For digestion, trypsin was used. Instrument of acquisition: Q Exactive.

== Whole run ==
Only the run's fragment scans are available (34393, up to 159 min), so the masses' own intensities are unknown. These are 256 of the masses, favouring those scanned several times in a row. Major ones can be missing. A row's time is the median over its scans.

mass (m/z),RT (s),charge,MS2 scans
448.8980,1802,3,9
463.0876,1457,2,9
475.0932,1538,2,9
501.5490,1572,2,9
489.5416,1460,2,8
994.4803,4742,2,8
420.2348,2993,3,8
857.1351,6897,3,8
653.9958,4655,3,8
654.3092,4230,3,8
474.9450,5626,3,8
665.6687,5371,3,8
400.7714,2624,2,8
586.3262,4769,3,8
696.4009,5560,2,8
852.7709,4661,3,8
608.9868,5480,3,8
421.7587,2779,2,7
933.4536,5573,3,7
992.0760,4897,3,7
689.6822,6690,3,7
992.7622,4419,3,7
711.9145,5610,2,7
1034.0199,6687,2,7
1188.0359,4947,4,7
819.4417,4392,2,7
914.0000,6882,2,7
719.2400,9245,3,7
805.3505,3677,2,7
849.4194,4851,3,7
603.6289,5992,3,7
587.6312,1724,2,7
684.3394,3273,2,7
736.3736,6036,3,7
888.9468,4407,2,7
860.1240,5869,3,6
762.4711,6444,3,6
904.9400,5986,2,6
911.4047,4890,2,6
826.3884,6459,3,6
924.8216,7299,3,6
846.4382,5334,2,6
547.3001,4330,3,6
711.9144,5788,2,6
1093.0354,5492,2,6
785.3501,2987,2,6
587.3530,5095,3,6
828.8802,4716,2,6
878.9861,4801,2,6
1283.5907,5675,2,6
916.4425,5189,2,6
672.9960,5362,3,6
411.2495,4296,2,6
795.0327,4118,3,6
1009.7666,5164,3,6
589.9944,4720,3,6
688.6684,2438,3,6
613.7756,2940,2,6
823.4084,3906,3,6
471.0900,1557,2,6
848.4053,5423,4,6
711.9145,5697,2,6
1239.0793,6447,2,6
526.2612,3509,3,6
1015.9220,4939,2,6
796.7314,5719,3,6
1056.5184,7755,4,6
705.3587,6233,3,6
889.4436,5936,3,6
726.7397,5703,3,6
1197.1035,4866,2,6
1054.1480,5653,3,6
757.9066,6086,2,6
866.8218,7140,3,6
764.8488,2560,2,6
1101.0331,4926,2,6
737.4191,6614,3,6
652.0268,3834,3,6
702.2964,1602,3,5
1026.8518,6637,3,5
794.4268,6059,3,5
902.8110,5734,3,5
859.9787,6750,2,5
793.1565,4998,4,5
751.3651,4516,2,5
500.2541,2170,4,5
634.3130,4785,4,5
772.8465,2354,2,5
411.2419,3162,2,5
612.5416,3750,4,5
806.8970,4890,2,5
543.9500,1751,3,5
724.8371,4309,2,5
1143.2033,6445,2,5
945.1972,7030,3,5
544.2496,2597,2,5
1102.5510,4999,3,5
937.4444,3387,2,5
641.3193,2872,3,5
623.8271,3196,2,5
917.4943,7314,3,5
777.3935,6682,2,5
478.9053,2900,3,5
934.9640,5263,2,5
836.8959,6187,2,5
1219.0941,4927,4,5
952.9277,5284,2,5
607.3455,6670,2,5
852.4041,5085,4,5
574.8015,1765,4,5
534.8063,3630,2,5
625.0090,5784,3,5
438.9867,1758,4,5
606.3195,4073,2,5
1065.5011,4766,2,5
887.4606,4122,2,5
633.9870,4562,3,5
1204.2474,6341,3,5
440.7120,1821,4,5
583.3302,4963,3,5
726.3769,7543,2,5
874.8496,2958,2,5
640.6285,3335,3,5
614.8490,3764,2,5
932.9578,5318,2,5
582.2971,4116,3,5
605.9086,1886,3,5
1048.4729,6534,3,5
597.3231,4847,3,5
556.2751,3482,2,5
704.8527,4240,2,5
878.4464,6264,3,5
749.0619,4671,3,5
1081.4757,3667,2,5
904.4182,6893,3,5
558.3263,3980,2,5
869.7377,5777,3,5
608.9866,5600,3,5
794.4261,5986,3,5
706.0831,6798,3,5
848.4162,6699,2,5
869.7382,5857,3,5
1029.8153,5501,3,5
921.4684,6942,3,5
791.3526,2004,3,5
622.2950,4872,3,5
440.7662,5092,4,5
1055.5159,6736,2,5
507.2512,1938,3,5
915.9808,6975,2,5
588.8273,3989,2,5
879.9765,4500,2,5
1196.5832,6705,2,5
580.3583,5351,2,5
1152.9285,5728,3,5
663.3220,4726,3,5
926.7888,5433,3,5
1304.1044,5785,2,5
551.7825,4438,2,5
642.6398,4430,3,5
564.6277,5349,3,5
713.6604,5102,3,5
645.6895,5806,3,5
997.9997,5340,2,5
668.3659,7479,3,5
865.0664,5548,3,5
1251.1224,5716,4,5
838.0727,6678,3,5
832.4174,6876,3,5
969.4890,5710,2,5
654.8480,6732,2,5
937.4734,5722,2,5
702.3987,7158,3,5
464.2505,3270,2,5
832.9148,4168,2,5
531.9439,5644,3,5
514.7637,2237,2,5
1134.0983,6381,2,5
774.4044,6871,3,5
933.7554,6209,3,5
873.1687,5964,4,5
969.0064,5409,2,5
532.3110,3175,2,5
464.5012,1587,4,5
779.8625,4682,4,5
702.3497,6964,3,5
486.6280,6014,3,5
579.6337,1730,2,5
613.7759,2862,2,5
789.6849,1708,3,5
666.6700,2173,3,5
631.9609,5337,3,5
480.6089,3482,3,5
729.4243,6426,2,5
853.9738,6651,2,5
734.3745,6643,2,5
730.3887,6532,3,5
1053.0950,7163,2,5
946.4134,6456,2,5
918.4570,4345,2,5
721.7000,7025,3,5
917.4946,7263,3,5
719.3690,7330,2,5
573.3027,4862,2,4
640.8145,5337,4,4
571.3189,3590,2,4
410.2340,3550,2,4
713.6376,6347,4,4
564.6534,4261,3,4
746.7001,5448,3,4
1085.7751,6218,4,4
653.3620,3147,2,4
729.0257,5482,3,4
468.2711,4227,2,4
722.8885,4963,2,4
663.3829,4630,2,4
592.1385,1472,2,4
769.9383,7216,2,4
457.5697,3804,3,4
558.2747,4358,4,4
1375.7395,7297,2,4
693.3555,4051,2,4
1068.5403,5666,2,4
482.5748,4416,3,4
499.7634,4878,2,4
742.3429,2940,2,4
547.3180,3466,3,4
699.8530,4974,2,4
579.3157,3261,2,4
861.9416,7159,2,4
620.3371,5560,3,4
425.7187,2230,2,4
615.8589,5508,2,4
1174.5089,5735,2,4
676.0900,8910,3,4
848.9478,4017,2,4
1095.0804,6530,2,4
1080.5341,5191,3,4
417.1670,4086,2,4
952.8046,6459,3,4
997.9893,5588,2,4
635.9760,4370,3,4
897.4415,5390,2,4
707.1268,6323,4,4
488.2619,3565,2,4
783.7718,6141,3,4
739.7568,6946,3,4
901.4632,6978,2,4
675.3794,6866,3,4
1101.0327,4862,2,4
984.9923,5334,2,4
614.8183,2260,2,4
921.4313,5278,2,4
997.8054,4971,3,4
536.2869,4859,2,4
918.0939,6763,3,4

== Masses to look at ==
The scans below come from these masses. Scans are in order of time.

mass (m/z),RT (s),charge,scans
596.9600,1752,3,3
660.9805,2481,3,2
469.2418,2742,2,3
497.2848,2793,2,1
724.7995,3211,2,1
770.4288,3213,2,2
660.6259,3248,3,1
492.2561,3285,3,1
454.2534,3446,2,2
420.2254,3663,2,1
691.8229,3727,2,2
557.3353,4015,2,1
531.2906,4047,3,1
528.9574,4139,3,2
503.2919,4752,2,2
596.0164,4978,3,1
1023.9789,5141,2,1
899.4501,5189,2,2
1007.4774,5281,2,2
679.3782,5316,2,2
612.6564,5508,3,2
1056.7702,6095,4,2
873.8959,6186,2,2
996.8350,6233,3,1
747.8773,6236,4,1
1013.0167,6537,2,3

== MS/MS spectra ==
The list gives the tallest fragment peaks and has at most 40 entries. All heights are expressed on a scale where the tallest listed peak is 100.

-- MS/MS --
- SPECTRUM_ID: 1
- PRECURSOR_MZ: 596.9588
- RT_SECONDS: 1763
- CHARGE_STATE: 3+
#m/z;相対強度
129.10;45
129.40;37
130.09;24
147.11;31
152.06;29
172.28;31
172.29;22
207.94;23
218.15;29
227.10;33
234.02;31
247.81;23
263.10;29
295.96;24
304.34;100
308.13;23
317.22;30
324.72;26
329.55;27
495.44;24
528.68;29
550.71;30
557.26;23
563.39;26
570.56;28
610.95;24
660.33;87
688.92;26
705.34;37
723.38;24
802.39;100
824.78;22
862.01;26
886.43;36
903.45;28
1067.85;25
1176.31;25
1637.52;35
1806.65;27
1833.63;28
Fragment matches: no assignments
ID: not identified

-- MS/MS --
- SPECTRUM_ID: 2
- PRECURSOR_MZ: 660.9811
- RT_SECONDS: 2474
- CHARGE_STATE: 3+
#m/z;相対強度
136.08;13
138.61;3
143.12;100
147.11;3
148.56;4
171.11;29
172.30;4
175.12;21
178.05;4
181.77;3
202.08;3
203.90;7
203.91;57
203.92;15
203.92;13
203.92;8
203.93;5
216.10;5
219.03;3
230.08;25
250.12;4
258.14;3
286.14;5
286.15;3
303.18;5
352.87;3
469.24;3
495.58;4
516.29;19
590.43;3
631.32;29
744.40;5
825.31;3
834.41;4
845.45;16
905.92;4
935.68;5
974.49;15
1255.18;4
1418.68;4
Fragment matches:
y1	175.12
y2	303.18
y4	516.29
y5	631.32
y6	744.40
y7	845.45
y12	1418.68
y15^2+	905.92
b2	171.11
b3	286.14
y2-NH3	286.15
a2	143.12
a3	258.14
int SN	202.08
int DN	230.08
immonium Y	136.08
ID: AVDNYSNDEKTIDNVQR
Probability: 98%

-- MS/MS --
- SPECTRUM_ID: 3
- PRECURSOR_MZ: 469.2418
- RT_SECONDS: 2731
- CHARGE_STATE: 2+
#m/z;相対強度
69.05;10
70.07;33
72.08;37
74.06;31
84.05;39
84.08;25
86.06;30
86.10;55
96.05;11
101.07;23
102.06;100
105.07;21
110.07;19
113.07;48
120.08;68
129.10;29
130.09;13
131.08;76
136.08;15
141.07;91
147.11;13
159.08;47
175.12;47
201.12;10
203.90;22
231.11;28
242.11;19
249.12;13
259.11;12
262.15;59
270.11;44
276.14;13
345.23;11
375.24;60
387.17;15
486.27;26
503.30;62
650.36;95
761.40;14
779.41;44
Fragment matches:
y1	175.12
y2	262.15
y3	375.24
y4	503.30
y5	650.36
y6	779.41
b2	159.08
y4-NH3	486.27
y6-H2O	761.40
b2-H2O	141.07
b3-H2O	270.11
a2	131.08
int LS	201.12
int FQ	276.14
immonium T	74.06
immonium E-H2O	84.05
immonium L/I	86.10
immonium Q	101.07
immonium E	102.06
immonium F	120.08
ID: GTEFQLSR
Probability: 98%

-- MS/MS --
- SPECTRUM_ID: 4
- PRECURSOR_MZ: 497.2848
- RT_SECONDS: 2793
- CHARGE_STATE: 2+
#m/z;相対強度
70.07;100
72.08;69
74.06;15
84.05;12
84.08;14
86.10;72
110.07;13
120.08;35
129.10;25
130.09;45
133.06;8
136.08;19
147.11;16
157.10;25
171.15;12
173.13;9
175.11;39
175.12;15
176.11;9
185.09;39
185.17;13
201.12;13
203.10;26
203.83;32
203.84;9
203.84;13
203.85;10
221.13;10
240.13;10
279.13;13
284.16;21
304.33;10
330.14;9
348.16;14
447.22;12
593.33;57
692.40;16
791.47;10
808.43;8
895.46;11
Fragment matches:
y1	147.11
y5	593.33
y6	692.40
y7	791.47
b2	203.10
y1-H2O	129.10
y1-NH3	130.09
b2-H2O	185.09
b3-H2O	284.16
a1	74.06
a2	175.11
int TV-CO	173.13
int TV	201.12
int PSY-H2O	330.14
int PSY	348.16
int VPSY	447.22
immonium P	70.07
immonium V	72.08
immonium K-NH3	84.08
immonium Y	136.08
ID: TTVVPSYVK
Probability: 99%

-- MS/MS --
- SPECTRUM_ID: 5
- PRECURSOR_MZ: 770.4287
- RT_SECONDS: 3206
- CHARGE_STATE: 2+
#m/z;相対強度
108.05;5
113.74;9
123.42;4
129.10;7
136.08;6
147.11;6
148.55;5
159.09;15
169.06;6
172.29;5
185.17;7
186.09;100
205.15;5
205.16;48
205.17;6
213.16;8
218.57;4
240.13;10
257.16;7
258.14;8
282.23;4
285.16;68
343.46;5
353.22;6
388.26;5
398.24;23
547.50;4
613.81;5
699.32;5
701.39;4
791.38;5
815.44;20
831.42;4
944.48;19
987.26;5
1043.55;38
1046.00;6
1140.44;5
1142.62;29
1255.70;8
Fragment matches:
y1	147.11
y3	388.26
y6	701.39
y7	815.44
y8	944.48
y9	1043.55
y10	1142.62
y11	1255.70
b2	186.09
b3	285.16
b4	398.24
y1-H2O	129.10
y2-NH3	258.14
b2-NH3	169.06
a3	257.16
int VL-CO	185.17
int VL	213.16
ID: ANVLVVENNAQLQK
Probability: 99%

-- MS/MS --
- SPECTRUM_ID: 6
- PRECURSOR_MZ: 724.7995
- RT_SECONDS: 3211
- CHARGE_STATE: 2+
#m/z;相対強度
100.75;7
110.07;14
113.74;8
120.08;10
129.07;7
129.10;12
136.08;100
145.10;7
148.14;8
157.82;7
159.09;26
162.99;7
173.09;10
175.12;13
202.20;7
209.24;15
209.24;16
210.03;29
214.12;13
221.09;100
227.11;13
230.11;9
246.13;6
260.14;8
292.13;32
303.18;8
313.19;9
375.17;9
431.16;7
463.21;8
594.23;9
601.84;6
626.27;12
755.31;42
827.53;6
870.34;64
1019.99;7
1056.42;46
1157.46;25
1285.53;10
Fragment matches:
y1	175.12
y2	303.18
y3	463.21
y4	626.27
y5	755.31
y6	870.34
y7	1056.42
y8	1157.46
y10	1285.53
b2	221.09
b3	292.13
b4-H2O	375.17
int GA	129.07
int AT-CO	145.10
int AT	173.09
int GAT	230.11
int WDE	431.16
immonium Y	136.08
immonium W	159.09
ID: YGATWDEYC(cam)QR
Probability: 99%

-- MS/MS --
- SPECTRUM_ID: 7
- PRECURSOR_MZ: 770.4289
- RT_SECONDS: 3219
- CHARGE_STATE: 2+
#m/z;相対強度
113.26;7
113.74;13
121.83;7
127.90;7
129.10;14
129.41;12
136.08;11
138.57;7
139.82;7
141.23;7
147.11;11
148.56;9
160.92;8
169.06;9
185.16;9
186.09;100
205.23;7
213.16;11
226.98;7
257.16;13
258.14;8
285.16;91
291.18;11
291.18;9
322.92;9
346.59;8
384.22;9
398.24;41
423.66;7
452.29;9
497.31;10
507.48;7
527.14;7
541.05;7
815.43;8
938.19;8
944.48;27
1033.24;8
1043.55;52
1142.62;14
Same precursor as scan 5 and at about the same time. Recurring here: scan 5's b2, b3, b4, y1, y7, y8, y9 and y10.
Fragment matches:
y1	147.11
y7	815.43
y8	944.48
y9	1043.55
y10	1142.62
b2	186.09
b3	285.16
b4	398.24
b5	497.31
y1-H2O	129.10
y2-NH3	258.14
b2-NH3	169.06
a3	257.16
int VL-CO	185.16
int VL	213.16
ID: ANVLVVENNAQLQK
Probability: 99%

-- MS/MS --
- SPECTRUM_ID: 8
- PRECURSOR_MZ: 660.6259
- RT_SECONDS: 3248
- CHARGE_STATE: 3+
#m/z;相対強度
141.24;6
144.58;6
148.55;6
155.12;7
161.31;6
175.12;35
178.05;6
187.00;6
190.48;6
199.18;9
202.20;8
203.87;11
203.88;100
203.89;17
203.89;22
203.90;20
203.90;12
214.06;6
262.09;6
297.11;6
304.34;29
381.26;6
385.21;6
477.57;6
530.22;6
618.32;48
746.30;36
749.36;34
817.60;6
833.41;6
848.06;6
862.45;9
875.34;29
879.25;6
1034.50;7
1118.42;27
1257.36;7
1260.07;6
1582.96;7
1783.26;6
Fragment matches:
y1	175.12
y5	618.32
y6	749.36
y7	862.45
y9	1034.50
b4	530.22
b6	746.30
b7	875.34
b10	1118.42
ID: REEDSEEAGDLMNESIR
Probability: 99%

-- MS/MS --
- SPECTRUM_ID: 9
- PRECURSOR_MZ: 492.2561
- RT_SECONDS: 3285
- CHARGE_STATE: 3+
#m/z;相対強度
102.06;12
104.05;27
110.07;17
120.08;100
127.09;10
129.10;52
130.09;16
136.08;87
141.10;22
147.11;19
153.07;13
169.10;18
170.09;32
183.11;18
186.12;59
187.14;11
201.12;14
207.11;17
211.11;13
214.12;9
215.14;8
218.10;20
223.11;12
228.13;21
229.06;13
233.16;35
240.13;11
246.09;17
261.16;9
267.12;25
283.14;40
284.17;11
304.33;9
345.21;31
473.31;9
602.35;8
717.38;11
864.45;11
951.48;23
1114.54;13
Fragment matches:
y1	147.11
y2	284.17
b2	214.12
y1-H2O	129.10
y1-NH3	130.09
a2	186.12
immonium E	102.06
immonium H	110.07
immonium F	120.08
ID: NVFIESTATDLHK
Probability: 75%
Competing matches: something else (25%)
Probable co-eluting peptide: INMYSFDEKPTK, charge 3, m/z 491.57; its peaks: b2 228.13, y3 345.21, y4 473.31, y5 602.35, y6 717.38, y7 864.45, y8 951.48, y9 1114.54

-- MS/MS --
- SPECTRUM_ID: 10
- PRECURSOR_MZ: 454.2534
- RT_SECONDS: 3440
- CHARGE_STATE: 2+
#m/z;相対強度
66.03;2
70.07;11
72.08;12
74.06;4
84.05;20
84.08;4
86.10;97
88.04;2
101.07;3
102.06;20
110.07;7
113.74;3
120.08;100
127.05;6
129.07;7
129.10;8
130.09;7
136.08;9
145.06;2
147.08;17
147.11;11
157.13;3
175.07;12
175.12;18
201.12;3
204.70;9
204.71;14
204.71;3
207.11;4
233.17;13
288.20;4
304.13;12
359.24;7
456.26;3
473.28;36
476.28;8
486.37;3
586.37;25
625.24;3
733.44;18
Fragment matches:
y1	175.12
y2	288.20
y3	359.24
y4	473.28
y5	586.37
y6	733.44
b2	175.07
y4-NH3	456.26
b3-H2O	304.13
a2	147.08
immonium L/I	86.10
immonium F	120.08
ID: SSFINAIR
Probability: 50%
Competing matches: SSFINALR (50%)

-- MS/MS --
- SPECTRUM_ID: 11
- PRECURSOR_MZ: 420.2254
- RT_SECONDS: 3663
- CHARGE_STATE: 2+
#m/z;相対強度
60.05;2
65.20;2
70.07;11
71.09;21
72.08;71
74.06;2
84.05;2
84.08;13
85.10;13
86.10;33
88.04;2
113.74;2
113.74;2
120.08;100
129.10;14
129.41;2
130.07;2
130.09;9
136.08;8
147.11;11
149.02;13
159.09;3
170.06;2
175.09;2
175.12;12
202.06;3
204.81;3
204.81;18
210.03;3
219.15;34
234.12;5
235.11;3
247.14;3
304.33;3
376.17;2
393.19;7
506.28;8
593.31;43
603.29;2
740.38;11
Fragment matches:
y1	175.12
y3	393.19
y4	506.28
y5	593.31
y6	740.38
b2	247.14
y3-NH3	376.17
a2	219.15
int FS	235.11
immonium S	60.05
immonium V	72.08
immonium L/I	86.10
immonium F	120.08
ID: VFSLSMR
Probability: 98%

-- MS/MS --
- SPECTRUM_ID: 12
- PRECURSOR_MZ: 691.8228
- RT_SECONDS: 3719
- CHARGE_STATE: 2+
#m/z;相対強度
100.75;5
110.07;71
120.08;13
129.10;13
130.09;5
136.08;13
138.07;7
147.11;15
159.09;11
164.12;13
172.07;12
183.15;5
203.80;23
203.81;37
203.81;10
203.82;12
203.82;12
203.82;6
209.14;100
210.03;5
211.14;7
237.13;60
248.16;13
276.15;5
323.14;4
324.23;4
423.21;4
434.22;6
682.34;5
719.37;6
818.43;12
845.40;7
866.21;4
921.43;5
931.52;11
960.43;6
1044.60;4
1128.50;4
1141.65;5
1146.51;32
Fragment matches:
y1	147.11
y2	248.16
y4	434.22
y6	682.34
y7	845.40
y8	960.43
y9	1146.51
b2	237.13
b3	423.21
y1-H2O	129.10
y1-NH3	130.09
y9-H2O	1128.50
a2	209.14
immonium H	110.07
immonium F	120.08
immonium Y	136.08
immonium W	159.09
ID: HVWDYTFGETK
Probability: 99%

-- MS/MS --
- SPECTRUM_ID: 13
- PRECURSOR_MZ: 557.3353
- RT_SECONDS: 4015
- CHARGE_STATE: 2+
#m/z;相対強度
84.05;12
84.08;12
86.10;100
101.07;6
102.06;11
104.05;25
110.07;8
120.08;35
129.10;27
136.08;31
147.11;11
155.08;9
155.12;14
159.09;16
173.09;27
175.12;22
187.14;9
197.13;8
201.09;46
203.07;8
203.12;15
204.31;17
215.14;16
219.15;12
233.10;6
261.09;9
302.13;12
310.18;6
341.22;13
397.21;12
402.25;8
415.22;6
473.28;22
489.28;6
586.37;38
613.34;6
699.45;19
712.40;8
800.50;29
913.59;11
Fragment matches:
y1	175.12
y3	402.25
y4	473.28
y5	586.37
y6	699.45
y7	800.50
y8	913.59
b2	201.09
b4	415.22
b4-H2O	397.21
a2	173.09
int LT-CO	187.14
int LT-H2O	197.13
int LT	215.14
immonium E-H2O	84.05
immonium L/I	86.10
immonium Q	101.07
immonium E	102.06
ID: AELTILAVQR
Probability: 99%

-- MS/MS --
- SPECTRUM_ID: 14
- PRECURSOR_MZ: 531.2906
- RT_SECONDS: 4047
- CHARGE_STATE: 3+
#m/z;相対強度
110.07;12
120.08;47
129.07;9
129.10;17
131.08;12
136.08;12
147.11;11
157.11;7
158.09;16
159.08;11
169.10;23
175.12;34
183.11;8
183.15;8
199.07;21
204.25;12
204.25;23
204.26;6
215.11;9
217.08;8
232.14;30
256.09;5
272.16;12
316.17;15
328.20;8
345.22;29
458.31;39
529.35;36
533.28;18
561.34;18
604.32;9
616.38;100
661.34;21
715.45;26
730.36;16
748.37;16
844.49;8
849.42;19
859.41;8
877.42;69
Fragment matches:
y1	175.12
y2	232.14
y3	345.22
y4	458.31
y5	529.35
y6	616.38
y7	715.45
y8	844.49
b4	533.28
b5	604.32
b6	661.34
b7	748.37
b8	877.42
y1-H2O	157.11
y1-NH3	158.09
y2-NH3	215.11
y3-NH3	328.20
b7-H2O	730.36
b8-H2O	859.41
a8	849.42
int AG	129.07
int SA-CO	131.08
int SA	159.08
int SE-H2O	199.07
int SE	217.08
int SAL	272.16
immonium F	120.08
ID: RFTQAGSEVSALLGR
Probability: 99%

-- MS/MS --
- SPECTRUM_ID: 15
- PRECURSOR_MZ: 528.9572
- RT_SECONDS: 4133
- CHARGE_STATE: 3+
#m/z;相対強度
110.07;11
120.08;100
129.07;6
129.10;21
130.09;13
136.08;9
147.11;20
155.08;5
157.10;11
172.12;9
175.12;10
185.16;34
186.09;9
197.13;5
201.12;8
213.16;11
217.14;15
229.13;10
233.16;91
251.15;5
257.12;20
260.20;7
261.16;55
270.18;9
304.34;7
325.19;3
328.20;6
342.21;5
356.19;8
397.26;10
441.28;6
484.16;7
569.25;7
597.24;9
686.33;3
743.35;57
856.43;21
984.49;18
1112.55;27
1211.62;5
Fragment matches:
y1	147.11
y2	260.20
y3	397.26
y5	686.33
y6	743.35
y7	856.43
y9	984.49
y11	1112.55
y12	1211.62
b2	261.16
y1-H2O	129.10
y1-NH3	130.09
a2	233.16
int GA	129.07
int VG	157.10
int IV-CO	185.16
int GAG	186.09
int IV	213.16
int HL	251.15
int GAGA	257.12
int IVG	270.18
int GC(cam)EH	484.16
immonium H	110.07
immonium F	120.08
ID: IFIVGAGAIGC(cam)EHLK
Probability: 99%

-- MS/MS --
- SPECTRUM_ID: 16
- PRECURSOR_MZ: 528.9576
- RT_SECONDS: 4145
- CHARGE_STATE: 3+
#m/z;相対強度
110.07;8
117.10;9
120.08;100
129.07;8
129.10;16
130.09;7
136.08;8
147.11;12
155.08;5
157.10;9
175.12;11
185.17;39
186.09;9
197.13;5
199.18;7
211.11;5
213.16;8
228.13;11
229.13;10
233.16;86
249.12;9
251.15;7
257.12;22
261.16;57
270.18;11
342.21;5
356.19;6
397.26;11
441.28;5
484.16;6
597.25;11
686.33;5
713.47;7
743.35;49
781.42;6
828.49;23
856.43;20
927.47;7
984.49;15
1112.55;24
Same precursor as scan 15 and at about the same time. Shared peaks include scan 15's b2, y1, y3, y5, y6, y7, y9 and y11.
Fragment matches:
y1	147.11
y3	397.26
y5	686.33
y6	743.35
y7	856.43
y8	927.47
y9	984.49
y11	1112.55
b2	261.16
y1-H2O	129.10
y1-NH3	130.09
a2	233.16
int GA	129.07
int VG	157.10
int IV-CO	185.17
int GAG	186.09
int IV	213.16
int VGA	228.13
int HL	251.15
int GAGA	257.12
int IVG	270.18
int GC(cam)EH	484.16
immonium H	110.07
immonium F	120.08
ID: IFIVGAGAIGC(cam)EHLK
Probability: 99%

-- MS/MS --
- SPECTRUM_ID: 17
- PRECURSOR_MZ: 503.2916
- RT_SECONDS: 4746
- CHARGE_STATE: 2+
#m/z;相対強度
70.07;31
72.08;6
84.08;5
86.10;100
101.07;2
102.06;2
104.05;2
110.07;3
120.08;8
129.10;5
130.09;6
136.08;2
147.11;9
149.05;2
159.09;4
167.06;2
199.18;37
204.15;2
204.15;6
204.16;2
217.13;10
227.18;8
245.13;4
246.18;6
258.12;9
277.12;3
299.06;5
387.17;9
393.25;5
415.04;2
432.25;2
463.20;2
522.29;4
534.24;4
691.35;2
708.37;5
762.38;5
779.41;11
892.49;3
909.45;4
Fragment matches:
y1	147.11
y2	246.18
y3	393.25
y4	522.29
y5	708.37
y6	779.41
y7	892.49
b2	227.18
y1-H2O	129.10
y1-NH3	130.09
y5-NH3	691.35
y6-NH3	762.38
a2	199.18
int AW	258.12
int EF	277.12
int AWE	387.17
int WEF	463.20
int AWEF	534.24
immonium V	72.08
immonium K-NH3	84.08
immonium L/I	86.10
immonium E	102.06
immonium F	120.08
immonium W	159.09
ID: IIAWEFVK
Probability: 99%

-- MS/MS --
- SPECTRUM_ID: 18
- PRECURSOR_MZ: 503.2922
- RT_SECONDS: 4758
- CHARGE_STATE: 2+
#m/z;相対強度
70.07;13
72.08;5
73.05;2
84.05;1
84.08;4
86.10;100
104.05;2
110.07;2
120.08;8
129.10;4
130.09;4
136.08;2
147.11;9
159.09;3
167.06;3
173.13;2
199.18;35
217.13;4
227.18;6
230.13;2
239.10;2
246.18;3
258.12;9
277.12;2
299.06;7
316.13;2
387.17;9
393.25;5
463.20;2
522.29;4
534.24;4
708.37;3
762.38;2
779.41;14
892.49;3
Same precursor as scan 17 and at about the same time. The peaks in common include that scan's b2, y1, y2, y3, y4, y5, y6 and y7.
Fragment matches:
y1	147.11
y2	246.18
y3	393.25
y4	522.29
y5	708.37
y6	779.41
y7	892.49
b2	227.18
y1-H2O	129.10
y1-NH3	130.09
y6-NH3	762.38
a2	199.18
int AW-CO	230.13
int AW	258.12
int EF	277.12
int WE	316.13
int AWE	387.17
int WEF	463.20
int AWEF	534.24
immonium V	72.08
immonium E-H2O	84.05
immonium K-NH3	84.08
immonium L/I	86.10
immonium F	120.08
immonium W	159.09
ID: IIAWEFVK
Probability: 99%

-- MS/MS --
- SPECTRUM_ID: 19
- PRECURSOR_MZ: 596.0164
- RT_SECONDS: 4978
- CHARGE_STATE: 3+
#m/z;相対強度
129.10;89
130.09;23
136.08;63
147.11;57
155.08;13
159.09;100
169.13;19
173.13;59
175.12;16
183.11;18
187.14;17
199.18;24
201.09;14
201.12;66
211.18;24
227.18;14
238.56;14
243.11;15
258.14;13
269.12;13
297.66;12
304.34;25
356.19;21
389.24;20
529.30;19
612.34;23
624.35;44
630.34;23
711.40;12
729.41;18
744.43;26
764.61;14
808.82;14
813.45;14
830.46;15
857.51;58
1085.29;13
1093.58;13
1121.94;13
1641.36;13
Fragment matches:
y1	147.11
y3	389.24
y6	744.43
y7	857.51
b5	529.30
b6	630.34
b7	729.41
b8	830.46
y1-H2O	129.10
y1-NH3	130.09
y2-H2O	258.14
b2-NH3	183.11
b6-H2O	612.34
b7-H2O	711.40
int INQ	356.19
ID: KAETVTVTVINQLLEK
Probability: 99%

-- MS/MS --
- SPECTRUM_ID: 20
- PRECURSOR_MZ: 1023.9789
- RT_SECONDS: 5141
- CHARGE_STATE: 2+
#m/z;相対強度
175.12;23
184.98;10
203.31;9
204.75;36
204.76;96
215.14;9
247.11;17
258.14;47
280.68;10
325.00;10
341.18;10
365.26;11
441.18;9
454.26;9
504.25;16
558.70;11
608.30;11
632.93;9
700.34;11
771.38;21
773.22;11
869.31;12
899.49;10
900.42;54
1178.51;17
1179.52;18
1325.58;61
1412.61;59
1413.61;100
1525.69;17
Fragment matches:
y1	175.12
y6	700.34
y7	771.38
y8	900.42
y10	1178.51
y11	1325.58
y12	1412.61
y13	1525.69
b3	258.14
b5-H2O	504.25
int TL	215.14
y10 iso1	1179.52
y12 iso1	1413.61
ID: SGIYTLSFYDEAGYAAYR
Probability: 99%

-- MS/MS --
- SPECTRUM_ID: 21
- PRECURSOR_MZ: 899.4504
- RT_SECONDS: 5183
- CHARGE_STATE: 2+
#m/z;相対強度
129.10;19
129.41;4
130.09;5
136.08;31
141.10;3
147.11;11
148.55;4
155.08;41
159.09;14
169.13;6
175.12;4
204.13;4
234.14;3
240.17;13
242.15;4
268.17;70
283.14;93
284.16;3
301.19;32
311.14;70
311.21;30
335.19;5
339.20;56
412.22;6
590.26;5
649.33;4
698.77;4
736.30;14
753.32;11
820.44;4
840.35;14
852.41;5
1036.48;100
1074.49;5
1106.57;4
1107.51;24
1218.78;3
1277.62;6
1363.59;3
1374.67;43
Fragment matches:
y1	147.11
y2	204.13
y3	301.19
y5	590.26
y6	753.32
y7	840.35
y9	1036.48
y10	1107.51
y12	1277.62
y13	1374.67
b2	311.14
y1-H2O	129.10
y1-NH3	130.09
y3-NH3	284.16
y4-H2O	412.22
y6-NH3	736.30
a2	283.14
int PG	155.08
int GLA	242.15
int LPG	268.17
int PGLA	339.20
immonium Y	136.08
ID: FYLPGLAPVSYC(cam)EPGK
Probability: 99%

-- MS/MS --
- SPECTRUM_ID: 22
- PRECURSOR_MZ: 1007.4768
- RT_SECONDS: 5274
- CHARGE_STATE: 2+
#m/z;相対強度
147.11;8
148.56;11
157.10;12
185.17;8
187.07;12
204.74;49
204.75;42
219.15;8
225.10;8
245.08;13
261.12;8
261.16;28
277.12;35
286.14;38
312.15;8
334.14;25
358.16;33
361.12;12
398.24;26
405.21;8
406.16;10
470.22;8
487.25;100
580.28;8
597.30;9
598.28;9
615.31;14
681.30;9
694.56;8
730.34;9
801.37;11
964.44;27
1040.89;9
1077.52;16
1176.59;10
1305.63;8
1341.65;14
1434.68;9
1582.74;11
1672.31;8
Fragment matches:
y1	147.11
y2	261.16
y4	487.25
y5	615.31
y6	730.34
y7	801.37
y8	964.44
y9	1077.52
y10	1176.59
y11	1305.63
y12	1434.68
b2	157.10
b3	286.14
b5	580.28
y4-NH3	470.22
y5-H2O	597.30
y5-NH3	598.28
int GE	187.07
int EF	277.12
int GEF	334.14
int EEV	358.16
int FEE	406.16
ID: VGEFFEEVIYADQPENK
Probability: 99%

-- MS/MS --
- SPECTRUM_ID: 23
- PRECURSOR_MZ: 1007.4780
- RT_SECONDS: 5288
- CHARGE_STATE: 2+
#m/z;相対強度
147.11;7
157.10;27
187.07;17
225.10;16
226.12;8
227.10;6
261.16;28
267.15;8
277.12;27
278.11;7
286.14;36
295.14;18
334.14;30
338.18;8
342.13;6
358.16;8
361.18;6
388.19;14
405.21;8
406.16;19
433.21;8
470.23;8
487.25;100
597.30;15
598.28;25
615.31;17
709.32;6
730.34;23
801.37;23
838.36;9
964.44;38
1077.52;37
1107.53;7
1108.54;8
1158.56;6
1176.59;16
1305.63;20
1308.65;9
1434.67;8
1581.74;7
Same precursor as scan 22 and at about the same time. Shared peaks include that scan's y5, y6, y7, y8, y9, y10, y11 and y12.
Fragment matches:
y1	147.11
y2	261.16
y4	487.25
y5	615.31
y6	730.34
y7	801.37
y8	964.44
y9	1077.52
y10	1176.59
y11	1305.63
y12	1434.67
y13	1581.74
b2	157.10
b3	286.14
b4	433.21
b6	709.32
b7	838.36
y4-NH3	470.23
y5-H2O	597.30
y5-NH3	598.28
a4	405.21
int GE	187.07
int QP	226.12
int PE	227.10
int FF-CO	267.15
int EF	277.12
int FF	295.14
int GEF	334.14
int EEV	358.16
int FEE	406.16
ID: VGEFFEEVIYADQPENK
Probability: 99%

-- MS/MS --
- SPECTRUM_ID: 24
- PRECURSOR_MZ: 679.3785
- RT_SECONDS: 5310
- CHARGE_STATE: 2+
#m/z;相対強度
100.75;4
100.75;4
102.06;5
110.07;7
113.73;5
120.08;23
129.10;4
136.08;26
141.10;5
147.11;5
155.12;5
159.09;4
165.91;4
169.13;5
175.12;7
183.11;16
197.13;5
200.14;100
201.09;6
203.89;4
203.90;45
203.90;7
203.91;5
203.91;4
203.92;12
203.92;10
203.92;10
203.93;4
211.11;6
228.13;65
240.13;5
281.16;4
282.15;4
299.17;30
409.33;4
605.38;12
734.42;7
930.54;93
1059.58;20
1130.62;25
Fragment matches:
y1	175.12
y5	605.38
y6	734.42
y8	930.54
y9	1059.58
y10	1130.62
b2	228.13
b3	299.17
b2-NH3	211.11
b3-H2O	281.16
b3-NH3	282.15
a2	200.14
int PV-CO	169.13
int PV	197.13
int AE	201.09
immonium E	102.06
immonium F	120.08
ID: NLAEPVEALFVR
Probability: 99%

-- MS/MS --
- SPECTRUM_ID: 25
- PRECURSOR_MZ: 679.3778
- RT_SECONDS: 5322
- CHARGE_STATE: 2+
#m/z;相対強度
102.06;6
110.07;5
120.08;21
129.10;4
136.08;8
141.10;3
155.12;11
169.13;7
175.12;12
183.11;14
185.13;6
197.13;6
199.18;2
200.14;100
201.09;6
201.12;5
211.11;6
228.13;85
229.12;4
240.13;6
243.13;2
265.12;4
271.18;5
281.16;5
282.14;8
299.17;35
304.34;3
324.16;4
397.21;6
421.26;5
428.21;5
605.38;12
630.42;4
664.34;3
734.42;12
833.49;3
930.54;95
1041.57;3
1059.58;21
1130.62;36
Same precursor as scan 24 and at about the same time. Recurring here: that scan's b2, b3, y1, y5, y6, y8, y9 and y10.
Fragment matches:
y1	175.12
y3	421.26
y5	605.38
y6	734.42
y7	833.49
y8	930.54
y9	1059.58
y10	1130.62
b2	228.13
b3	299.17
b4	428.21
y9-H2O	1041.57
b2-NH3	211.11
b3-H2O	281.16
b3-NH3	282.14
a2	200.14
a3	271.18
int PV-CO	169.13
int LA	185.13
int PV	197.13
int AE	201.09
int VE-CO	201.12
int VE	229.12
int AEPV	397.21
immonium E	102.06
immonium F	120.08
ID: NLAEPVEALFVR
Probability: 99%

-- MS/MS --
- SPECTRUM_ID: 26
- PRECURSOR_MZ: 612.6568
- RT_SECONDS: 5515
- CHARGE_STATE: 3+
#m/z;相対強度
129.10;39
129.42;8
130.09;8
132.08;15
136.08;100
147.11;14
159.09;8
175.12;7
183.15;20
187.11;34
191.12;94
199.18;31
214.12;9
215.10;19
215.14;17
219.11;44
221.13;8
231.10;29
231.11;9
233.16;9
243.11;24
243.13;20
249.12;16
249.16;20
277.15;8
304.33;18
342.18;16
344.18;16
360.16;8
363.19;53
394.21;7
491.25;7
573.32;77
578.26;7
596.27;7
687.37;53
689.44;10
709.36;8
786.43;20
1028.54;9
Fragment matches:
y1	147.11
y3	363.19
y5	573.32
y6	687.37
y7	786.43
y9	1028.54
b2	219.11
b5	596.27
b6	709.36
y1-H2O	129.10
y1-NH3	130.09
b5-H2O	578.26
a2	191.12
int VN	214.12
int EL-CO	215.14
int FT-CO	221.13
int TE	231.10
int FT-H2O	231.11
int NQ	243.11
int EL	243.13
int FT	249.12
int VNQ	342.18
int TEL	344.18
int FTEL	491.25
ID: AFFTELVNQVNPISEK
Probability: 99%

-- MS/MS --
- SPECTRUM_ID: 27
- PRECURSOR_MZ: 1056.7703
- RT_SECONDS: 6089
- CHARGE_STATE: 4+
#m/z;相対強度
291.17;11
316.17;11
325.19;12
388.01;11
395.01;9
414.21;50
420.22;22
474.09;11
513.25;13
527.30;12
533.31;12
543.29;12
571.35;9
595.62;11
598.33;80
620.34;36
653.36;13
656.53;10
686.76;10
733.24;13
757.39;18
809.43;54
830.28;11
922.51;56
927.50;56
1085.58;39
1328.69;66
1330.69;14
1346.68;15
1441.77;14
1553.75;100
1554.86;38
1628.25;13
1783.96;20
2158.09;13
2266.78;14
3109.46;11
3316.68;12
Fragment matches:
y4	420.22
y5	533.31
y6	620.34
y7	757.39
y9	927.50
y13	1328.69
y14	1441.77
y15	1554.86
y17	1783.96
b3	414.21
b4	527.30
b5	598.33
b7	809.43
b8	922.51
b9	1085.58
b9^2+	543.29
int PNI	325.19
ID: IHYIAPNIYC(cam)C(cam)GAGTAADTEYVTQLISSNIGLHSLSTGR
Probability: 90%

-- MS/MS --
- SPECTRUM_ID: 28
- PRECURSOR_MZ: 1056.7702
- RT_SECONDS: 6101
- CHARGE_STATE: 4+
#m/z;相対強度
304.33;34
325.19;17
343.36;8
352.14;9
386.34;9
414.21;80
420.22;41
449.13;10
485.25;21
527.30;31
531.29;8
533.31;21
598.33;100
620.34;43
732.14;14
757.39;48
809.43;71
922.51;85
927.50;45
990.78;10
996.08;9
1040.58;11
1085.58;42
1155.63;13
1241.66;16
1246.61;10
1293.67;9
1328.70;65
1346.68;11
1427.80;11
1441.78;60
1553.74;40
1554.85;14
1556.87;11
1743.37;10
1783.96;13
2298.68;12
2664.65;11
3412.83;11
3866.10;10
The same precursor as scan 27 and at about the same time. Shared peaks include that scan's y5, y6, y7, y9, y13, y14, y15 and y17.
Fragment matches:
y4	420.22
y5	533.31
y6	620.34
y7	757.39
y9	927.50
y10	1040.58
y12	1241.66
y13	1328.70
y14	1441.78
y15	1554.85
y17	1783.96
b3	414.21
b4	527.30
b5	598.33
b7	809.43
b8	922.51
b9	1085.58
int PNI	325.19
int C(cam)C(cam)GA	449.13
int HYIA	485.25
ID: IHYIAPNIYC(cam)C(cam)GAGTAADTEYVTQLISSNIGLHSLSTGR
Probability: 90%

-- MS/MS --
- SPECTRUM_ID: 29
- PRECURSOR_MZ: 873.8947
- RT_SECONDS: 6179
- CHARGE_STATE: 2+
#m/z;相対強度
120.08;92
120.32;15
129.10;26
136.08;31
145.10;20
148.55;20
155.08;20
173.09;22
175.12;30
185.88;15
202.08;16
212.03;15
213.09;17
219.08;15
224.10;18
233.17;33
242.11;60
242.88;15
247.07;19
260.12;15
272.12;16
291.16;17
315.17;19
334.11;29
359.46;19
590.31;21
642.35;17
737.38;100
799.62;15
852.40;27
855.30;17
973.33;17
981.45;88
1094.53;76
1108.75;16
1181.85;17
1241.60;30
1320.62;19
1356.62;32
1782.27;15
Fragment matches:
y1	175.12
y5	590.31
y6	737.38
y7	852.40
y8	981.45
y9	1094.53
y10	1241.60
y11	1356.62
b2	173.09
b3	260.12
b2-H2O	155.08
b3-H2O	242.11
a2	145.10
int SM	219.08
int MD	247.07
int SMD	334.11
immonium F	120.08
ID: ATSMDFIEDFGNIMR
Probability: 99%

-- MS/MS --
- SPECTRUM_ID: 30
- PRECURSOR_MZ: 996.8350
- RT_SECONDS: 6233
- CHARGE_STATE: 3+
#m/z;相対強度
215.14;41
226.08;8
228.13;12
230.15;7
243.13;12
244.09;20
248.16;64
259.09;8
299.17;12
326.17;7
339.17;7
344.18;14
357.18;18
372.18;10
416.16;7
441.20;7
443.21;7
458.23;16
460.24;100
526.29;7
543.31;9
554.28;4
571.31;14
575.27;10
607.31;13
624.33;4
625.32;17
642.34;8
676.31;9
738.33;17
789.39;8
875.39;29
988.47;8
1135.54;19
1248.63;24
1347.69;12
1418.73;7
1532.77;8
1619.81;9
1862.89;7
Fragment matches:
y2	248.16
y4	460.24
y5	575.27
y6	738.33
y7	875.39
y8	988.47
y9	1135.54
y10	1248.63
y11	1347.69
y12	1418.73
y13	1532.77
y14	1619.81
y16	1862.89
b2	215.14
b3	344.18
b4	458.23
b5	571.31
b6	642.34
y2-H2O	230.15
y4-NH3	443.21
b3-H2O	326.17
b4-NH3	441.20
b5-NH3	554.28
b6-H2O	624.33
b6-NH3	625.32
a5	543.31
int EN-H2O	226.08
int NL	228.13
int LE	243.13
int EN	244.09
int EE	259.09
int NLA	299.17
int LEN-H2O	339.17
int LEN	357.18
int LEE	372.18
int HYD	416.16
ID: TLENLALEEIDQSNAVLFIHYDPDTK
Probability: 99%

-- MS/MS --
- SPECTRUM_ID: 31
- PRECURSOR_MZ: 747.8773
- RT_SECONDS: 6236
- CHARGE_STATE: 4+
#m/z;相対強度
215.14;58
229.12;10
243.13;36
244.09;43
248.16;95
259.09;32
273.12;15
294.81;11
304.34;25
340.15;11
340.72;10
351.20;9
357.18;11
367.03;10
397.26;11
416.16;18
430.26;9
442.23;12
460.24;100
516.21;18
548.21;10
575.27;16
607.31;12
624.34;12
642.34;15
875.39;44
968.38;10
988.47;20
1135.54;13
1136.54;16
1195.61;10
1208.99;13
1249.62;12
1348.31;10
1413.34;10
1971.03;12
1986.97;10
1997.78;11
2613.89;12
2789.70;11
Same neutral mass as scan 30, in a different charge state and at about the same time. The peaks in common include scan 30's b2, b6, y2, y4, y5, y7, y8 and y9.
Fragment matches:
y2	248.16
y4	460.24
y5	575.27
y7	875.39
y8	988.47
y9	1135.54
b2	215.14
b6	642.34
y4-H2O	442.23
b6-H2O	624.34
int ID	229.12
int LE	243.13
int EN	244.09
int EE	259.09
int SNA	273.12
int LEN	357.18
int HYD	416.16
y9 iso1	1136.54
ID: TLENLALEEIDQSNAVLFIHYDPDTK
Probability: 90%

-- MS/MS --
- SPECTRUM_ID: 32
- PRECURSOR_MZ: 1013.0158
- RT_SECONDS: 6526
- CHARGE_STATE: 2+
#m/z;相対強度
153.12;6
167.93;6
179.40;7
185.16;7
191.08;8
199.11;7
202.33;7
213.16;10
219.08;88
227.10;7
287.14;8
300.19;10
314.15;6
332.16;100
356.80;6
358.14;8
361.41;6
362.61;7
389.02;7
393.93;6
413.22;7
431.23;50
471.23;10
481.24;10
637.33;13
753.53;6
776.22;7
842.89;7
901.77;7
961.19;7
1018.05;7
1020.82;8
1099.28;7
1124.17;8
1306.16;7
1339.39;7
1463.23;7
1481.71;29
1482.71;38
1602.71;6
Fragment matches:
y4	481.24
y6	637.33
y14	1481.71
b2	219.08
b3	332.16
b4	431.23
b3-H2O	314.15
b4-H2O	413.22
a2	191.08
int IV-CO	185.16
int PE-CO	199.11
int IV	213.16
int PE	227.10
int PEM	358.14
int LPEM	471.23
y14 iso1	1482.71
ID: SMIVLPEMIGSMVGVYNGK
Probability: 90%

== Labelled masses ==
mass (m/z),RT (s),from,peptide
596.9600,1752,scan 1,unknown
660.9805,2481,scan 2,AVDNYSNDEKTIDNVQR
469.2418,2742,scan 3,GTEFQLSR
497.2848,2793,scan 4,TTVVPSYVK
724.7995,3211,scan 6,YGATWDEYC(cam)QR
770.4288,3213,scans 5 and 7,ANVLVVENNAQLQK
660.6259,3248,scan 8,REEDSEEAGDLMNESIR
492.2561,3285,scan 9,NVFIESTATDLHK (uncertain)
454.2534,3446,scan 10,SSFINAIR (I or L uncertain)
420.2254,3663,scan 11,VFSLSMR
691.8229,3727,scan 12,HVWDYTFGETK
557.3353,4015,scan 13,AELTILAVQR
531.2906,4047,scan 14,RFTQAGSEVSALLGR
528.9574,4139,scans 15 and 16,IFIVGAGAIGC(cam)EHLK
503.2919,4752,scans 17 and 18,IIAWEFVK
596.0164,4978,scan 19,KAETVTVTVINQLLEK
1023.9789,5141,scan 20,SGIYTLSFYDEAGYAAYR
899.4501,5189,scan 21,FYLPGLAPVSYC(cam)EPGK
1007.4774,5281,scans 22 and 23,VGEFFEEVIYADQPENK
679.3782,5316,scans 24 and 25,NLAEPVEALFVR
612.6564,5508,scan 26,AFFTELVNQVNPISEK
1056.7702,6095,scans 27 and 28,IHYIAPNIYC(cam)C(cam)GAGTAADTEYVTQLISSNIGLHSLSTGR
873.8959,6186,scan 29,ATSMDFIEDFGNIMR
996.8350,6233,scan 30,TLENLALEEIDQSNAVLFIHYDPDTK
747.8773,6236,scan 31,TLENLALEEIDQSNAVLFIHYDPDTK
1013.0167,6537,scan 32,SMIVLPEMIGSMVGVYNGK